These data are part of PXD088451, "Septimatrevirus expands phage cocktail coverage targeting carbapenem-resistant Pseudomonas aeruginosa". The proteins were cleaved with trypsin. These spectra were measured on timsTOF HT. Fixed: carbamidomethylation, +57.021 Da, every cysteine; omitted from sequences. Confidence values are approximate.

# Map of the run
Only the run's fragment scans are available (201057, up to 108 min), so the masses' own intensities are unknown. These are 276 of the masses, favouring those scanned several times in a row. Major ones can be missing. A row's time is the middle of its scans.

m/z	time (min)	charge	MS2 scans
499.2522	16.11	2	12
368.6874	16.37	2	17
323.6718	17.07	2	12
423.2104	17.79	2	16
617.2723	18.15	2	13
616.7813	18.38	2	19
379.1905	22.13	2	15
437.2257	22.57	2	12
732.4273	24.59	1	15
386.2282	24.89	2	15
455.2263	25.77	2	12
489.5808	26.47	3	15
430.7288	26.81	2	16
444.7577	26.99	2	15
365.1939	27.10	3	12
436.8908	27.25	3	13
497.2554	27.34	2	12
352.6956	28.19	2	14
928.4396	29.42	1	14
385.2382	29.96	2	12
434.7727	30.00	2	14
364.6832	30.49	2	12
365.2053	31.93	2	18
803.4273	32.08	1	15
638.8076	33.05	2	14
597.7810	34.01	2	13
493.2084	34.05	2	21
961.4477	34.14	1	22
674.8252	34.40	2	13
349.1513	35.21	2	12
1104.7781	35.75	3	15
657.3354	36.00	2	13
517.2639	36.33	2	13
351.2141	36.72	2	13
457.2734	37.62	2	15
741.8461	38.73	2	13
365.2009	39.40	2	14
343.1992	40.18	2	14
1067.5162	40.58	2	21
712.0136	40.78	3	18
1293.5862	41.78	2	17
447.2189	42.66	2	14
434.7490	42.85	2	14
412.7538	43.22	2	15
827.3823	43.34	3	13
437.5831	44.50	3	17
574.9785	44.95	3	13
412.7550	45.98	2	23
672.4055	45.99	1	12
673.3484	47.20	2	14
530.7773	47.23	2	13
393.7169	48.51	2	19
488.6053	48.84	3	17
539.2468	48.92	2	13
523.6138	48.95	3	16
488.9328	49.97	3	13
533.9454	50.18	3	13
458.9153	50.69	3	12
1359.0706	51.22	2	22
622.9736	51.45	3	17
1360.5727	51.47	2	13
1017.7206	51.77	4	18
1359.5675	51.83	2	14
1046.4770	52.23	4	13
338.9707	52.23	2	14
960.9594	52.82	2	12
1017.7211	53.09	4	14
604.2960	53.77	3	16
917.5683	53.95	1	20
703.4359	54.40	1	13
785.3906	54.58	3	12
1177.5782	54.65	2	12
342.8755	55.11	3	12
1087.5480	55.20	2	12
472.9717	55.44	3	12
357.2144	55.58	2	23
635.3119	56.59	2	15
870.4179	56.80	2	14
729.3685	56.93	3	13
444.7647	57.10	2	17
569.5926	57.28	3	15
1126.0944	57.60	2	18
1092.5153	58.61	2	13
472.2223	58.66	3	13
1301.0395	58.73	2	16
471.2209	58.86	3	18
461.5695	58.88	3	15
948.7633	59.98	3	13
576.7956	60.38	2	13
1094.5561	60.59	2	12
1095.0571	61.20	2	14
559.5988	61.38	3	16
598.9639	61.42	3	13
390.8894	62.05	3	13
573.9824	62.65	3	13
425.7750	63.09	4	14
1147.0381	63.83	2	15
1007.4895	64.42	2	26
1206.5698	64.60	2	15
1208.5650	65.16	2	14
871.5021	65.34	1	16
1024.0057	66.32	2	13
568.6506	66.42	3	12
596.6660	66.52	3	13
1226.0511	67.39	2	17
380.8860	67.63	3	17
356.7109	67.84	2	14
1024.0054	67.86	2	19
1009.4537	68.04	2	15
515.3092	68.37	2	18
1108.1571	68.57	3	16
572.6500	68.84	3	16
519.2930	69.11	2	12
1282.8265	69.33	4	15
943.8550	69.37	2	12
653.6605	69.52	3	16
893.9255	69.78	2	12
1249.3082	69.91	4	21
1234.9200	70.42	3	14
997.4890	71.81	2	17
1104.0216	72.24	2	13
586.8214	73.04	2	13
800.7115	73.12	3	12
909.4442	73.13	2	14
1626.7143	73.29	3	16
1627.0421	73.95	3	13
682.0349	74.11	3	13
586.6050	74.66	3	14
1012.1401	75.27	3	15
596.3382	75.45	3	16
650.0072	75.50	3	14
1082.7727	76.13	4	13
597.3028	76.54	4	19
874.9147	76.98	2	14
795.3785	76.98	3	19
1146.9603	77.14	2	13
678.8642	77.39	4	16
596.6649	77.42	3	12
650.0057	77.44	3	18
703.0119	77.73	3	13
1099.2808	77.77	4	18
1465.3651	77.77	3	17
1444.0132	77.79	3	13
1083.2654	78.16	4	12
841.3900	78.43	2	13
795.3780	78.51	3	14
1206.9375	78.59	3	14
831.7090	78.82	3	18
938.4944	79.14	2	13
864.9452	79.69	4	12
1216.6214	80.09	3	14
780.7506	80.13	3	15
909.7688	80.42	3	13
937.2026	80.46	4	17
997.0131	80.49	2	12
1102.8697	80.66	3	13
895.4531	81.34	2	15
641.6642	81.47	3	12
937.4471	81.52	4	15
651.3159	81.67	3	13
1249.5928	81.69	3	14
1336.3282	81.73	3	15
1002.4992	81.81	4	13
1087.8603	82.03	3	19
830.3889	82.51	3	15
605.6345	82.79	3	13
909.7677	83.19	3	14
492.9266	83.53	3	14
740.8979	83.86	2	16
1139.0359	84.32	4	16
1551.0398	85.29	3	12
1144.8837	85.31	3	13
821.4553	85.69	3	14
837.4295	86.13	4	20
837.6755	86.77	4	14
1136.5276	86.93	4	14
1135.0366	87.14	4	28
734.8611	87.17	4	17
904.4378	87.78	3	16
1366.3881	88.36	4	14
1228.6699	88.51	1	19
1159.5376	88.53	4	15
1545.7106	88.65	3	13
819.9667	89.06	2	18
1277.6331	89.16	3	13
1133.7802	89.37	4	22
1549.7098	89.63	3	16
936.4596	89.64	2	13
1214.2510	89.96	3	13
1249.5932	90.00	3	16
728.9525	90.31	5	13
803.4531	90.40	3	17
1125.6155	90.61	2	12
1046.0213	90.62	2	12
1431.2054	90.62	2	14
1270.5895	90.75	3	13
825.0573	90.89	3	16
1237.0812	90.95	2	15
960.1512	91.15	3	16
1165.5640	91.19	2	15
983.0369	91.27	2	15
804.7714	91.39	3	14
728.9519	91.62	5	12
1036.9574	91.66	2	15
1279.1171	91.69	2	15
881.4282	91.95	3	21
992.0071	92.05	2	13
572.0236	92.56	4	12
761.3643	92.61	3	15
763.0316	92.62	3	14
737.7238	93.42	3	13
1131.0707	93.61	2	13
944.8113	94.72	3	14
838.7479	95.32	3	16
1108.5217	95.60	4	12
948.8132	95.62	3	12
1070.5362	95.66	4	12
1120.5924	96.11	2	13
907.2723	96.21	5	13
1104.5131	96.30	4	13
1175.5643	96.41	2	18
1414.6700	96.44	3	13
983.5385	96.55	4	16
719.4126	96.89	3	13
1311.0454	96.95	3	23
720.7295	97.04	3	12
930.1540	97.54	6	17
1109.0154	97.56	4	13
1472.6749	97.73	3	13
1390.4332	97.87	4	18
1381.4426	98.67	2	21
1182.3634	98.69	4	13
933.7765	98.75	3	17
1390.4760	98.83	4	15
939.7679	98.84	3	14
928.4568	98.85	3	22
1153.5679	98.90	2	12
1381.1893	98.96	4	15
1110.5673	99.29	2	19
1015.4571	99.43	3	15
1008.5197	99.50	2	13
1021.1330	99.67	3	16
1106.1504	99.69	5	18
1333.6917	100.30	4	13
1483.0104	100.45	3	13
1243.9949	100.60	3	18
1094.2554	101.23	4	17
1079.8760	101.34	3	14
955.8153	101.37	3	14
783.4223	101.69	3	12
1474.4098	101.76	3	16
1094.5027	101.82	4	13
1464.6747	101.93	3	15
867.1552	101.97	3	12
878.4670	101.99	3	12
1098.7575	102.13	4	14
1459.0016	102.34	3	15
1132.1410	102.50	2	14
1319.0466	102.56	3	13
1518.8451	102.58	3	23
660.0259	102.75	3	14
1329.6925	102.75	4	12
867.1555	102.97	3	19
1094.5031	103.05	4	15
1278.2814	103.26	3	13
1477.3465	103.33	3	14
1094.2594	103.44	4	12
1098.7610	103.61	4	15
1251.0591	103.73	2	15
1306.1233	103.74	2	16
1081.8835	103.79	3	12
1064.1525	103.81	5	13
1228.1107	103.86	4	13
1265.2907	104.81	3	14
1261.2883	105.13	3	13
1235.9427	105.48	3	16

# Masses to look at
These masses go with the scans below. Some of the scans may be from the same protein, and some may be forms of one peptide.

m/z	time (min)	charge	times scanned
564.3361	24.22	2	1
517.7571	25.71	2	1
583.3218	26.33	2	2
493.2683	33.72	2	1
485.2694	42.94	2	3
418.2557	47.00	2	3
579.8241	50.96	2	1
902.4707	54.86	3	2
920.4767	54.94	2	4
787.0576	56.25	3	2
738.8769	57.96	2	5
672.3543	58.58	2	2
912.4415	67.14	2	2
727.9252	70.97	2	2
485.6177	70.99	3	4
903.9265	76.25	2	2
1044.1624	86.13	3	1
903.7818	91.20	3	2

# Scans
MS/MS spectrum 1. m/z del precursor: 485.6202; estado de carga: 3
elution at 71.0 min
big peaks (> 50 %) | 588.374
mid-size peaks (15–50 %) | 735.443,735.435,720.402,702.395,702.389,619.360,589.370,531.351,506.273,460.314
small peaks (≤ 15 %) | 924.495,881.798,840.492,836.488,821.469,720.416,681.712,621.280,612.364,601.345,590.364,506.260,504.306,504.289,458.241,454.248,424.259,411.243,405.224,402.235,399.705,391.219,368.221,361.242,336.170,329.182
Rank 1: TPHVALTFGAVTLK, probability 0.99
Peak labels:
ion	m/z
y6	588.374
y7	735.443
b6	619.360
b5	506.273
b7	720.402
y5	531.351
y4	460.314
b7-H2O	702.395
y8	836.488
int PHVA	405.224
y3	361.242
b3	336.170
int GAVT	329.182
y7^2	368.221
b9	924.495
b6-H2O	601.345

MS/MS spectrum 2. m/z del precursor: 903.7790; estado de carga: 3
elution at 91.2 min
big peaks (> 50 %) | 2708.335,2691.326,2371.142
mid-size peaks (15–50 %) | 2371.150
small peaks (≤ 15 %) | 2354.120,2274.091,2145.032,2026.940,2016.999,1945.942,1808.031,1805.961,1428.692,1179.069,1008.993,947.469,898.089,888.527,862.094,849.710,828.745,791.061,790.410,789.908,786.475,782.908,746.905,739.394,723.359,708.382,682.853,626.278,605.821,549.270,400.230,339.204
Rank 1: QPLPEQAEAFVATLAEYQGEHPQR, probability 0.90
Peak labels:
ion	m/z
y21	2371.142
y17	1945.942
y3	400.230
y21-NH3	2354.120
y19	2145.032
y18	2016.999
y20	2274.091
b3	339.204
y12	1428.692
y18^2	1008.993
y22^3	828.745
y6	723.359
int PEQAEA	626.278

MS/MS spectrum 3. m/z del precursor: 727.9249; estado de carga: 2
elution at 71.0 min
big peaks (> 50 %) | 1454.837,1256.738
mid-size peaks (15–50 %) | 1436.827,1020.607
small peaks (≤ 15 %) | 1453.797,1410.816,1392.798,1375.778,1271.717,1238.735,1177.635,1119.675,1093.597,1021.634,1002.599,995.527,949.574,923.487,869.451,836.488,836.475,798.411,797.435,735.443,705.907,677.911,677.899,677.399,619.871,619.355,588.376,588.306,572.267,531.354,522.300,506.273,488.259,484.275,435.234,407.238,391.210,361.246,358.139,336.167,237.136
The same neutral mass as scan 1, at another charge and at about the same time. Shared peaks include scan 1's b3, b5, b6, y3, y5, y6, y7 and y8.
Rank 1: TPHVALTFGAVTLK, probability 0.99
Peak labels:
ion	m/z
y12	1256.738
precursor	1454.837
y10	1020.607
b3	336.167
y8	836.488
b4	435.234
y13^2 isotope	677.899
y11	1119.675
y13^2	677.399
b6	619.355
y9	949.574
y7	735.443
b12-H2O	1177.635
y3	361.246
y6	588.376
y12-H2O	1238.735
y5	531.354
b5	506.273
b10	995.527
a4	407.238
b5-H2O	488.259
int HV	237.136
y10-H2O	1002.599
y12-H2O^2	619.871

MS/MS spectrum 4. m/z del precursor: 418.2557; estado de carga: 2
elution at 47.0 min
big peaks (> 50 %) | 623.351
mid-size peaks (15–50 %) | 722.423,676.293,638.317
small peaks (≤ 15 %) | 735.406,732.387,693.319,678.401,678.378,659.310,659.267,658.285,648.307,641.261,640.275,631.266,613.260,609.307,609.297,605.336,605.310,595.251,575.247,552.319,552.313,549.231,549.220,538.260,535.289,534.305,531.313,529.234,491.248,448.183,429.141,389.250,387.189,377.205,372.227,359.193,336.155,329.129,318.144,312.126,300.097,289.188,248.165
Rank 1: LVAYTIR, probability 0.90
Peak labels:
ion	m/z
y5	623.351
y6	722.423
y4	552.313
y3	389.250
y4-NH3	535.289
y5-H2O	605.336
y3-NH3	372.227
int AYT-H2O	318.144
int AYT	336.155
y4-H2O	534.305

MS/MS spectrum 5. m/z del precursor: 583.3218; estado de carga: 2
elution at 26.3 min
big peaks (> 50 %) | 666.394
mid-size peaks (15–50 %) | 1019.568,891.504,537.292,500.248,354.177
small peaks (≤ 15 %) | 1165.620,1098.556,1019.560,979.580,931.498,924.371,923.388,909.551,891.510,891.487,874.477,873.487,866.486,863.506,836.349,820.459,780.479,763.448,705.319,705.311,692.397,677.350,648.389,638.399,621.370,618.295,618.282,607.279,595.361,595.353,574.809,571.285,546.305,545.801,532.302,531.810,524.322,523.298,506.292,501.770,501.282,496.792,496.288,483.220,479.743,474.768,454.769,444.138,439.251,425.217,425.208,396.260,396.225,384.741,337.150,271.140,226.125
Rank 1: KPAVQAAPQQAG, probability 0.99
Peak labels:
ion	m/z
b7	666.394
b9	891.504
y5	500.248
int PQQ	354.177
b11-NH3^2	537.292
b11^2 isotope	546.305
y5-NH3	483.220
b11^2	545.801
b6	595.353
b4	396.260
b5	524.322
b8	763.448
b10-NH3^2	501.770
int APQQ	425.217
a7	638.399
b9-H2O	873.487
b10	1019.560
y6	571.285
int PAVQ	396.225
precursor-NH3^2	574.809
int QAA	271.140
b10-H2O^2	501.282
b9-NH3	874.477
b7-H2O	648.389
a9	863.506

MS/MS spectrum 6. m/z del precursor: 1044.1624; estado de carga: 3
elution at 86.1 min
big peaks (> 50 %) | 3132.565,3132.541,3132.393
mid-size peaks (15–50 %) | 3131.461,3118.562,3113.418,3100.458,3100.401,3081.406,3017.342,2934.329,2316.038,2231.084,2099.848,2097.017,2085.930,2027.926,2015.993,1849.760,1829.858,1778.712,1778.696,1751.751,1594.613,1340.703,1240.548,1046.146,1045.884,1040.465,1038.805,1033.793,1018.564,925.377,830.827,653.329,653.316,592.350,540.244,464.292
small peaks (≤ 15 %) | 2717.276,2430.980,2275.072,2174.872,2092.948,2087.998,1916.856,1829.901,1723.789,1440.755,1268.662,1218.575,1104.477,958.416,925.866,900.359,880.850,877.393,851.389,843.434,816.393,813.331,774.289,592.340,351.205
Rank 1: none found

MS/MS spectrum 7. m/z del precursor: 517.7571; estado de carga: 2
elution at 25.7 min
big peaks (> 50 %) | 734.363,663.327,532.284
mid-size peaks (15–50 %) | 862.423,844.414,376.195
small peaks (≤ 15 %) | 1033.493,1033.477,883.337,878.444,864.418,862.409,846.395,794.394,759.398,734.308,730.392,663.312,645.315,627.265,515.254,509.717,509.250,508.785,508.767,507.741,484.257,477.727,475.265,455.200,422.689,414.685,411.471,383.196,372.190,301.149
Rank 1: TAQAMGVSNR, probability 0.99
Peak labels:
ion	m/z
y7	734.363
y5	532.284
y6	663.327
y8-H2O	844.414
y8	862.423
y3	376.195
b3	301.149
y6-H2O	645.315
y4	475.265
precursor-NH3^2	509.250
b4	372.190
y5-NH3	515.254

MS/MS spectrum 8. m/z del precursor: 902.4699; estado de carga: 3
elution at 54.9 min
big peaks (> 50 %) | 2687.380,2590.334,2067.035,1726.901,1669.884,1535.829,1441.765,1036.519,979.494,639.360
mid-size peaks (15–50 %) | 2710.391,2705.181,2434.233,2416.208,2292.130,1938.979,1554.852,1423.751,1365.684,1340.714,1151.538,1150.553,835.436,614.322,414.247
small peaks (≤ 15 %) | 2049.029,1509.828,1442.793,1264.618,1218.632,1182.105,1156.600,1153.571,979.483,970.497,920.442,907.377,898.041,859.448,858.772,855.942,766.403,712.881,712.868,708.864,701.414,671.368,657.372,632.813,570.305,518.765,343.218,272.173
Rank 1: GKPLSTAQSSAQALTIDGPDQPQAARP, probability 0.99
Peak labels:
ion	m/z
b17	1669.884
b26	2590.334
b18	1726.901
y10	1036.519
b21	2067.035
b15	1441.765
y6	639.360
y9	979.494
b16	1554.852
b25	2434.233
y11	1151.538
b25-H2O	2416.208
b15-H2O	1423.751
b17^2	835.436
b14	1340.714
b13^2	614.322
y4	414.247
y13	1365.684
b23	2292.130
b20	1938.979
b15-NH3^2	712.868
b24^2	1182.105
b21-H2O	2049.029
y10^2	518.765
b12	1156.600
b8-NH3	766.403
y12^2	632.813
y12	1264.618
y2	272.173

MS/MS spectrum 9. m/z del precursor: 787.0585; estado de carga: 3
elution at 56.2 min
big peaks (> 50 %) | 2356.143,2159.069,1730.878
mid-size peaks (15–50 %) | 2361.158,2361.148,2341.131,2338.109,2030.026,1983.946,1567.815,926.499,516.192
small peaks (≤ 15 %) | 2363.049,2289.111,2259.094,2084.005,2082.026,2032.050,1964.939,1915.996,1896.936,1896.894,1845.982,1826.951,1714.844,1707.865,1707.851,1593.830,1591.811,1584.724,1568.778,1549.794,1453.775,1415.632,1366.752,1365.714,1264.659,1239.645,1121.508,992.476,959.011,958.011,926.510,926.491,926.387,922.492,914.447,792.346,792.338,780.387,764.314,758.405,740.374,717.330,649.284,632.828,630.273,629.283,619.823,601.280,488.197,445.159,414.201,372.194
Rank 1: AEEDALYNSKPTNPAITYAYK, probability 0.99
Peak labels:
ion	m/z
y15	1730.878
y19	2159.069
y14	1567.815
y18	2030.026
y8	926.499
b5	516.192
y16^2	922.492
y13	1453.775
b6	629.283
y6	758.405
y11^2	619.823
b11-NH3^2	601.280
y12	1366.752
b4	445.159
b15-NH3	1584.724
y17^2	958.011
b16	1714.844
b7	792.338
y14-H2O	1549.794
a5	488.197
b13^2	717.330
b13-H2O	1415.632
b10	1121.508
y16-NH3	1826.951

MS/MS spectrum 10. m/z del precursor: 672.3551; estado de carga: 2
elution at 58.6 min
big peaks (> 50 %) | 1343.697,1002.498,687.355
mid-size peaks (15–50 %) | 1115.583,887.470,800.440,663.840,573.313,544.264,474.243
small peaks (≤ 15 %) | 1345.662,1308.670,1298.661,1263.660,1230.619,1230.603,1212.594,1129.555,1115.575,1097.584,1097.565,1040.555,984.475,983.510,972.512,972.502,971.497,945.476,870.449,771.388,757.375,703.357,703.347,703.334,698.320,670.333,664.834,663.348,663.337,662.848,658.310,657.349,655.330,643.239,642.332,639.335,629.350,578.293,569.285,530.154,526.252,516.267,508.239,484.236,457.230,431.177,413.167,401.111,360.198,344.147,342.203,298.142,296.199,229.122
Rank 1: LDIDSLNVNNAR, probability 0.99
Peak labels:
ion	m/z
y6	687.355
y9	1002.498
precursor	1343.697
y8	887.470
y7	800.440
y4	474.243
y5	573.313
y10	1115.583
b5	544.264
precursor-NH3^2	663.840
b4	457.230
b5-H2O	526.252
b6	657.349
b7	771.388
precursor-H2O^2	663.348
y11	1230.603
y11-H2O	1212.594
y10-H2O	1097.565
b8	870.449
b2	229.122
y3	360.198
b3	342.203
y9-H2O	984.475
a6	629.350
int DID	344.147
b6-H2O	639.335
int DIDS	431.177
y6-NH3	670.333
a5	516.267

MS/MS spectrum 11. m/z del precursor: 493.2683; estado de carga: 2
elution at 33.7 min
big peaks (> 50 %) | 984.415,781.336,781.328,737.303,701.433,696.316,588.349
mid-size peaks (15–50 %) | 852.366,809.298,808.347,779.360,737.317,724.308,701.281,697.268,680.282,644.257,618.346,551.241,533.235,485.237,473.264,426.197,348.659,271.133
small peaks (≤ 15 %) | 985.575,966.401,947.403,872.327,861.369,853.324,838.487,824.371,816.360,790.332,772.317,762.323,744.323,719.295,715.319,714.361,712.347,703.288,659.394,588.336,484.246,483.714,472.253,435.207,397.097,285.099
Rank 1: M(ox)HLLSNVR, probability 0.90
Peak labels:
ion	m/z
y5	588.349
y6	701.433
b2	285.099
y7	838.487
b6	712.347

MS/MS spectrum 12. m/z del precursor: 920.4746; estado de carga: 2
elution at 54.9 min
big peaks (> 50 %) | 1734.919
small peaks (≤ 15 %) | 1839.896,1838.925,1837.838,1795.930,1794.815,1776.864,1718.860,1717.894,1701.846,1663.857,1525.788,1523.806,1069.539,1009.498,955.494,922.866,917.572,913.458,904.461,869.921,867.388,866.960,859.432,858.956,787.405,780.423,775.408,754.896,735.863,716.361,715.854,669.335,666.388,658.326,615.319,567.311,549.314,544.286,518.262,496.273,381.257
Rank 1: not identified

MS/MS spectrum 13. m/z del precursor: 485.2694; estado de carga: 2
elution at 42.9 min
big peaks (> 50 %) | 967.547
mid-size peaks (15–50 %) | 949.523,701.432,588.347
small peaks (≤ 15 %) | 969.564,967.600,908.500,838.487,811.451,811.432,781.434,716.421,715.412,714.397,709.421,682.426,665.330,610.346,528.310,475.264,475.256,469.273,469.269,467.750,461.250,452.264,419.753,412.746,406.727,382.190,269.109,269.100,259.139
Against scan 11, the neutral mass is about 16.00 Da lighter. Recurring here: scan 11's y5, y6 and y7. Shifted by that mass: that scan's b2 to 269.109.
Rank 1: MHLLSNVR, probability 0.98
Peak labels:
ion	m/z
y6	701.432
y5	588.347
y7	838.487
y4	475.264
y7^2	419.753
b3	382.190
b2	269.109

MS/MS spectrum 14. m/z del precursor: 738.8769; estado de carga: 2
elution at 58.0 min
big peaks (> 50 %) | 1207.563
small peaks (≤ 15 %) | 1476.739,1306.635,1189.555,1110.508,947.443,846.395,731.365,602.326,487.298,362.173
Rank 1: LGVPYTDEDIAGAR, probability 0.99
Peak labels:
ion	m/z
y11	1207.563
precursor	1476.739
y9	947.443
y12	1306.635
y11-H2O	1189.555
y8	846.395
y7	731.365
y5	487.298
y10	1110.508
int PYT	362.173
y6	602.326

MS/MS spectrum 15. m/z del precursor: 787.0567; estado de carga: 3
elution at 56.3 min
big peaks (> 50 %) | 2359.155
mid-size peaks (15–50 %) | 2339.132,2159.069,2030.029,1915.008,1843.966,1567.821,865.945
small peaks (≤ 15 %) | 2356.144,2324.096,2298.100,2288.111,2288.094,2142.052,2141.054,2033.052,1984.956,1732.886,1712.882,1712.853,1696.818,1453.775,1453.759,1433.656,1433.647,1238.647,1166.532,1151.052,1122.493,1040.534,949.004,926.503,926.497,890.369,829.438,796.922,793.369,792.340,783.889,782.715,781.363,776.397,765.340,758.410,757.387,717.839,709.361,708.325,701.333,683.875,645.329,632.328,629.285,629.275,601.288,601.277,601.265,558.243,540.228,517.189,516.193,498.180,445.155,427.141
Same precursor as scan 9 and at about the same time. Recurring here: that scan's b6, b7, y6, y8, y13, y14, y18 and y19.
Rank 1: AEEDALYNSKPTNPAITYAYK, probability 0.99
Peak labels:
ion	m/z
precursor	2359.155
y19	2159.069
y16	1843.966
y14	1567.821
y15^2	865.945
y18	2030.029
y17	1915.008
y11	1238.647
b5	516.193
y8	926.497
b6	629.275
b7	792.340
b13	1433.656
y13	1453.775
y19-NH3	2142.052
y6	758.410
y5	645.329
y15-H2O	1712.853
b4	445.155
y19-H2O	2141.054
b13-H2O^2	708.325
y12^2	683.875
y20	2288.111
b5-H2O	498.180
b4-H2O	427.141
b16-H2O	1696.818
y9	1040.534
y17-H2O^2	949.004
a6	601.288
b11-NH3^2	601.277
y7	829.438

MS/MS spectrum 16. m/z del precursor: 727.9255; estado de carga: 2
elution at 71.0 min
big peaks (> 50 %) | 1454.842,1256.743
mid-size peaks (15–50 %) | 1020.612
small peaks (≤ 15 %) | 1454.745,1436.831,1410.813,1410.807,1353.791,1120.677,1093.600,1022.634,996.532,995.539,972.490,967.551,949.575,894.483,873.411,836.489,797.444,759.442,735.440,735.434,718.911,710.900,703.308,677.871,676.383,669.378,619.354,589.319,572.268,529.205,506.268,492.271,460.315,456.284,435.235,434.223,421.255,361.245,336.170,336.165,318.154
Same precursor as scan 3 and at about the same time. Recurring here: that scan's b6, b10, y3, y7, y8, y9, y10 and y12.
Rank 1: TPHVALTFGAVTLK, probability 0.99
Peak labels:
ion	m/z
y12	1256.743
precursor	1454.842
y10	1020.612
y13	1353.791
y3	361.245
y8	836.489
b3	336.165
b12-H2O^2	589.319
b5	506.268
b4	435.235
y9	949.575
y7	735.440
b6	619.354
b10	995.539
precursor-H2O^2	718.911
int HVAL	421.255
y4	460.315
b3-H2O	318.154

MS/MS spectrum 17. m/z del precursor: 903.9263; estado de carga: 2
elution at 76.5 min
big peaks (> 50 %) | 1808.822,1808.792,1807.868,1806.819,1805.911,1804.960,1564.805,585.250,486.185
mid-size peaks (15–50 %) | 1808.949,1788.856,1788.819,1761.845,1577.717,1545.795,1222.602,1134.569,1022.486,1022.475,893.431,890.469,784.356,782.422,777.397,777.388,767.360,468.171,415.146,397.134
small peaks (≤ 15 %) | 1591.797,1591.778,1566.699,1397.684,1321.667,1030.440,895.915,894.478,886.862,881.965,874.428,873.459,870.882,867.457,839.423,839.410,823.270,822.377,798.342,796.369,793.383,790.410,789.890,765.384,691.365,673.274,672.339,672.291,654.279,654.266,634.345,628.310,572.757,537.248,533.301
Rank 1: (pyro)-QTDSAVSLEQMTDAVTK, probability 0.99
Peak labels:
ion	m/z
b5	486.185
b6	585.250
y8	893.431
b5-H2O	468.171
y11	1222.602
b8-H2O	767.360
b4	415.146
y9	1022.486
y15-NH3	1577.717
b4-H2O	397.134
y6	634.345
y7	765.384
y12	1321.667
b7-H2O	654.279
y16-H2O^2	839.410
y5	533.301
b7	672.291

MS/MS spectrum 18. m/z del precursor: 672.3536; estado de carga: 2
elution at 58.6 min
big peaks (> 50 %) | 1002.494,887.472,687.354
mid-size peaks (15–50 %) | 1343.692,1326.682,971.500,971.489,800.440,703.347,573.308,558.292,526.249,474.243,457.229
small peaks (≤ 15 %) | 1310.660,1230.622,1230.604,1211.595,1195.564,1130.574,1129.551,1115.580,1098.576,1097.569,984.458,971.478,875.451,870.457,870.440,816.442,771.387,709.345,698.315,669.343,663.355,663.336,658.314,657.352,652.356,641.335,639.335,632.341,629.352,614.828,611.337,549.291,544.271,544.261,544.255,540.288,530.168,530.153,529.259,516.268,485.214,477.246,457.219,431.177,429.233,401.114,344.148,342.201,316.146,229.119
Same precursor as scan 10 and at about the same time. Recurring here: that scan's y4, y5, y6, y7, y8, y9, y10 and y11.
Rank 1: LDIDSLNVNNAR, probability 0.99
Peak labels:
ion	m/z
y6	687.354
y9	1002.494
y8	887.472
precursor	1343.692
y7	800.440
y4	474.243
y5	573.308
b5-H2O	526.249
y10^2	558.292
b4	457.229
b5	544.261
b7	771.387
y10	1115.580
int DIDS	431.177
precursor-H2O^2	663.336
y11	1230.604
b6	657.352
a6	629.352
y8-NH3	870.440
b3	342.201
y10-H2O^2	549.291
b6-H2O	639.335
int DID	344.148
b2	229.119
b8	870.457
a5	516.268
y4-NH3	457.219
y10-H2O	1097.569
a4	429.233

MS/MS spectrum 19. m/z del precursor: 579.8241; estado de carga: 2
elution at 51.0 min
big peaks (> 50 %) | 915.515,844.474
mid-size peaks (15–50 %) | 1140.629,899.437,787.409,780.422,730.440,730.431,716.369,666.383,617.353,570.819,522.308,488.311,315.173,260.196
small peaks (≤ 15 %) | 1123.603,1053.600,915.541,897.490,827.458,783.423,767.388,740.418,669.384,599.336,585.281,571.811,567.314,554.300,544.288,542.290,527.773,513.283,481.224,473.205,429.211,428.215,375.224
Rank 1: DKANLELDLK, probability 0.99
Peak labels:
ion	m/z
y8	915.515
y7	844.474
b8	899.437
y9^2	522.308
y2	260.196
y6	730.431
y4	488.311
y5	617.353
precursor-H2O^2	570.819
b7-NH3	767.388
y8-H2O	897.490
y7-NH3	827.458
b4	429.211
y3	375.224
int ANLE	428.215
y5-H2O	599.336
b5	542.290

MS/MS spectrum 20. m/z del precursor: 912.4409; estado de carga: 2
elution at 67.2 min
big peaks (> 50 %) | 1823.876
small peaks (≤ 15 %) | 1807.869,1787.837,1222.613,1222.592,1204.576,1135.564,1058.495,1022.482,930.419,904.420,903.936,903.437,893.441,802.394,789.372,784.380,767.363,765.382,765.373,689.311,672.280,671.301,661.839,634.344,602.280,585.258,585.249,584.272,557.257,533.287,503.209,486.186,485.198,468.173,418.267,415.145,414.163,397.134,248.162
Compared with scan 17, this peptide measures about 17.03 Da heavier. Recurring here: scan 17's y5, y6, y7, y8, y9 and y11. Moved by the same mass: that scan's b5 to 503.209, b6 to 602.280, b7 to 689.311.
Rank 1: QTDSAVSLEQMTDAVTK, probability 0.99
Peak labels:
ion	m/z
precursor	1823.876
precursor-NH3^2	903.936
y11	1222.592
precursor-H2O^2	903.437
y9	1022.482
b6	602.280
y8	893.441
b5-NH3	486.186
b6-NH3	585.249
y7	765.382
b7	689.311
y6	634.344
b5-H2O	485.198
b8	802.394
b7-NH3	672.280
b5	503.209
b6-H2O	584.272
b7-H2O	671.301
y15-NH3^2	789.372
y2	248.162
y11-H2O	1204.576
b4-NH3	415.145
y10	1135.564
y5	533.287
y4	418.267
b4-H2O	414.163
b8-H2O	784.380

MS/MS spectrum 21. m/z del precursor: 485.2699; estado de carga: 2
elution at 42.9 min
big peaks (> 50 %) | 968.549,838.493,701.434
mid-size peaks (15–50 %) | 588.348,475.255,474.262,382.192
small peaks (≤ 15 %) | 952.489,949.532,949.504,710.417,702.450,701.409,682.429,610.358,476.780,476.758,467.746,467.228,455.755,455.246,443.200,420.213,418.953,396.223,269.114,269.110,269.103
Same precursor as scan 13 and at about the same time. Shared peaks include scan 13's b2, b3, y5, y6 and y7.
Rank 1: MHLLSNVR, probability 0.99
Peak labels:
ion	m/z
y6	701.434
y7	838.493
y5	588.348
b3	382.192
precursor-NH3^2	476.758
b2	269.110

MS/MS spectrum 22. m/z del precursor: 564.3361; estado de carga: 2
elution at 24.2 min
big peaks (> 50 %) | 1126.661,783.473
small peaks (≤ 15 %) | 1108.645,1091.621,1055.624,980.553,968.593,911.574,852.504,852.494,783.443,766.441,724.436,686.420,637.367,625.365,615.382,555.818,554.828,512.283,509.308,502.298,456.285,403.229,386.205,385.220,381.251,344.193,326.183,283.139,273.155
Rank 1: ASGKPALVQQK at M+1, probability 0.99
Peak labels:
ion	m/z
precursor	1126.661
y7	783.473
y9	968.593
y10	1055.624
b8	724.436
b7	625.365
y6	686.420
y5	615.382
b9	852.494
y4	502.298
y3-NH3	386.205
precursor-H2O^2	554.828
y3	403.229
int PALVQQ	637.367
y7-NH3	766.441
int PALVQ	509.308
b10	980.553
b4	344.193
y3-H2O	385.220
y8	911.574
int PALV	381.251
int SGK	273.155
b4-H2O	326.183
y8^2	456.285
b6	512.283

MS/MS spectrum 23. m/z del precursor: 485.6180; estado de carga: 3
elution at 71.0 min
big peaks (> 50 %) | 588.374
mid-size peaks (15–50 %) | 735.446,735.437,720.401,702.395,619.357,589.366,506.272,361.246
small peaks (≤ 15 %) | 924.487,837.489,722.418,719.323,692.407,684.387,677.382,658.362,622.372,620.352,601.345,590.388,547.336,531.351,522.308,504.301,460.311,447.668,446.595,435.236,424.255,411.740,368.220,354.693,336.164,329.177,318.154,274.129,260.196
Same neutral mass as scan 3, at another charge and at about the same time. Recurring here: that scan's b3, b4, b5, b6, y3, y5, y6 and y7.
Rank 1: TPHVALTFGAVTLK, probability 0.99
Peak labels:
ion	m/z
y6	588.374
b7-H2O	702.395
b5	506.272
y7	735.437
b6	619.357
y3	361.246
b7	720.401
y4	460.311
b4	435.236
b3-H2O	318.154
b6-H2O	601.345
b9	924.487
y5	531.351
b3	336.164
y12-NH3^2	620.352
y7^2	368.220
a7	692.407
y2	260.196

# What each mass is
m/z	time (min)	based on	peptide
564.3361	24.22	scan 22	ASGKPALVQQK at M+1
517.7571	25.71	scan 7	TAQAMGVSNR
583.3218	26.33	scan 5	KPAVQAAPQQAG
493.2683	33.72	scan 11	M(ox)HLLSNVR
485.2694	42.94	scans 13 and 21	MHLLSNVR
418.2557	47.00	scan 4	LVAYTIR
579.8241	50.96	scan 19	DKANLELDLK
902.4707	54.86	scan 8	GKPLSTAQSSAQALTIDGPDQPQAARP
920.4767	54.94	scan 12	no label
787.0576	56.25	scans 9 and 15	AEEDALYNSKPTNPAITYAYK
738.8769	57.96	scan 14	LGVPYTDEDIAGAR
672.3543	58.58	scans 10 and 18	LDIDSLNVNNAR
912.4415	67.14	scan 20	QTDSAVSLEQMTDAVTK
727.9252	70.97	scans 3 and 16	TPHVALTFGAVTLK
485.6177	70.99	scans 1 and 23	TPHVALTFGAVTLK
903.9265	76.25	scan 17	(pyro)-QTDSAVSLEQMTDAVTK
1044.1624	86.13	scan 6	no label
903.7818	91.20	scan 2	QPLPEQAEAFVATLAEYQGEHPQR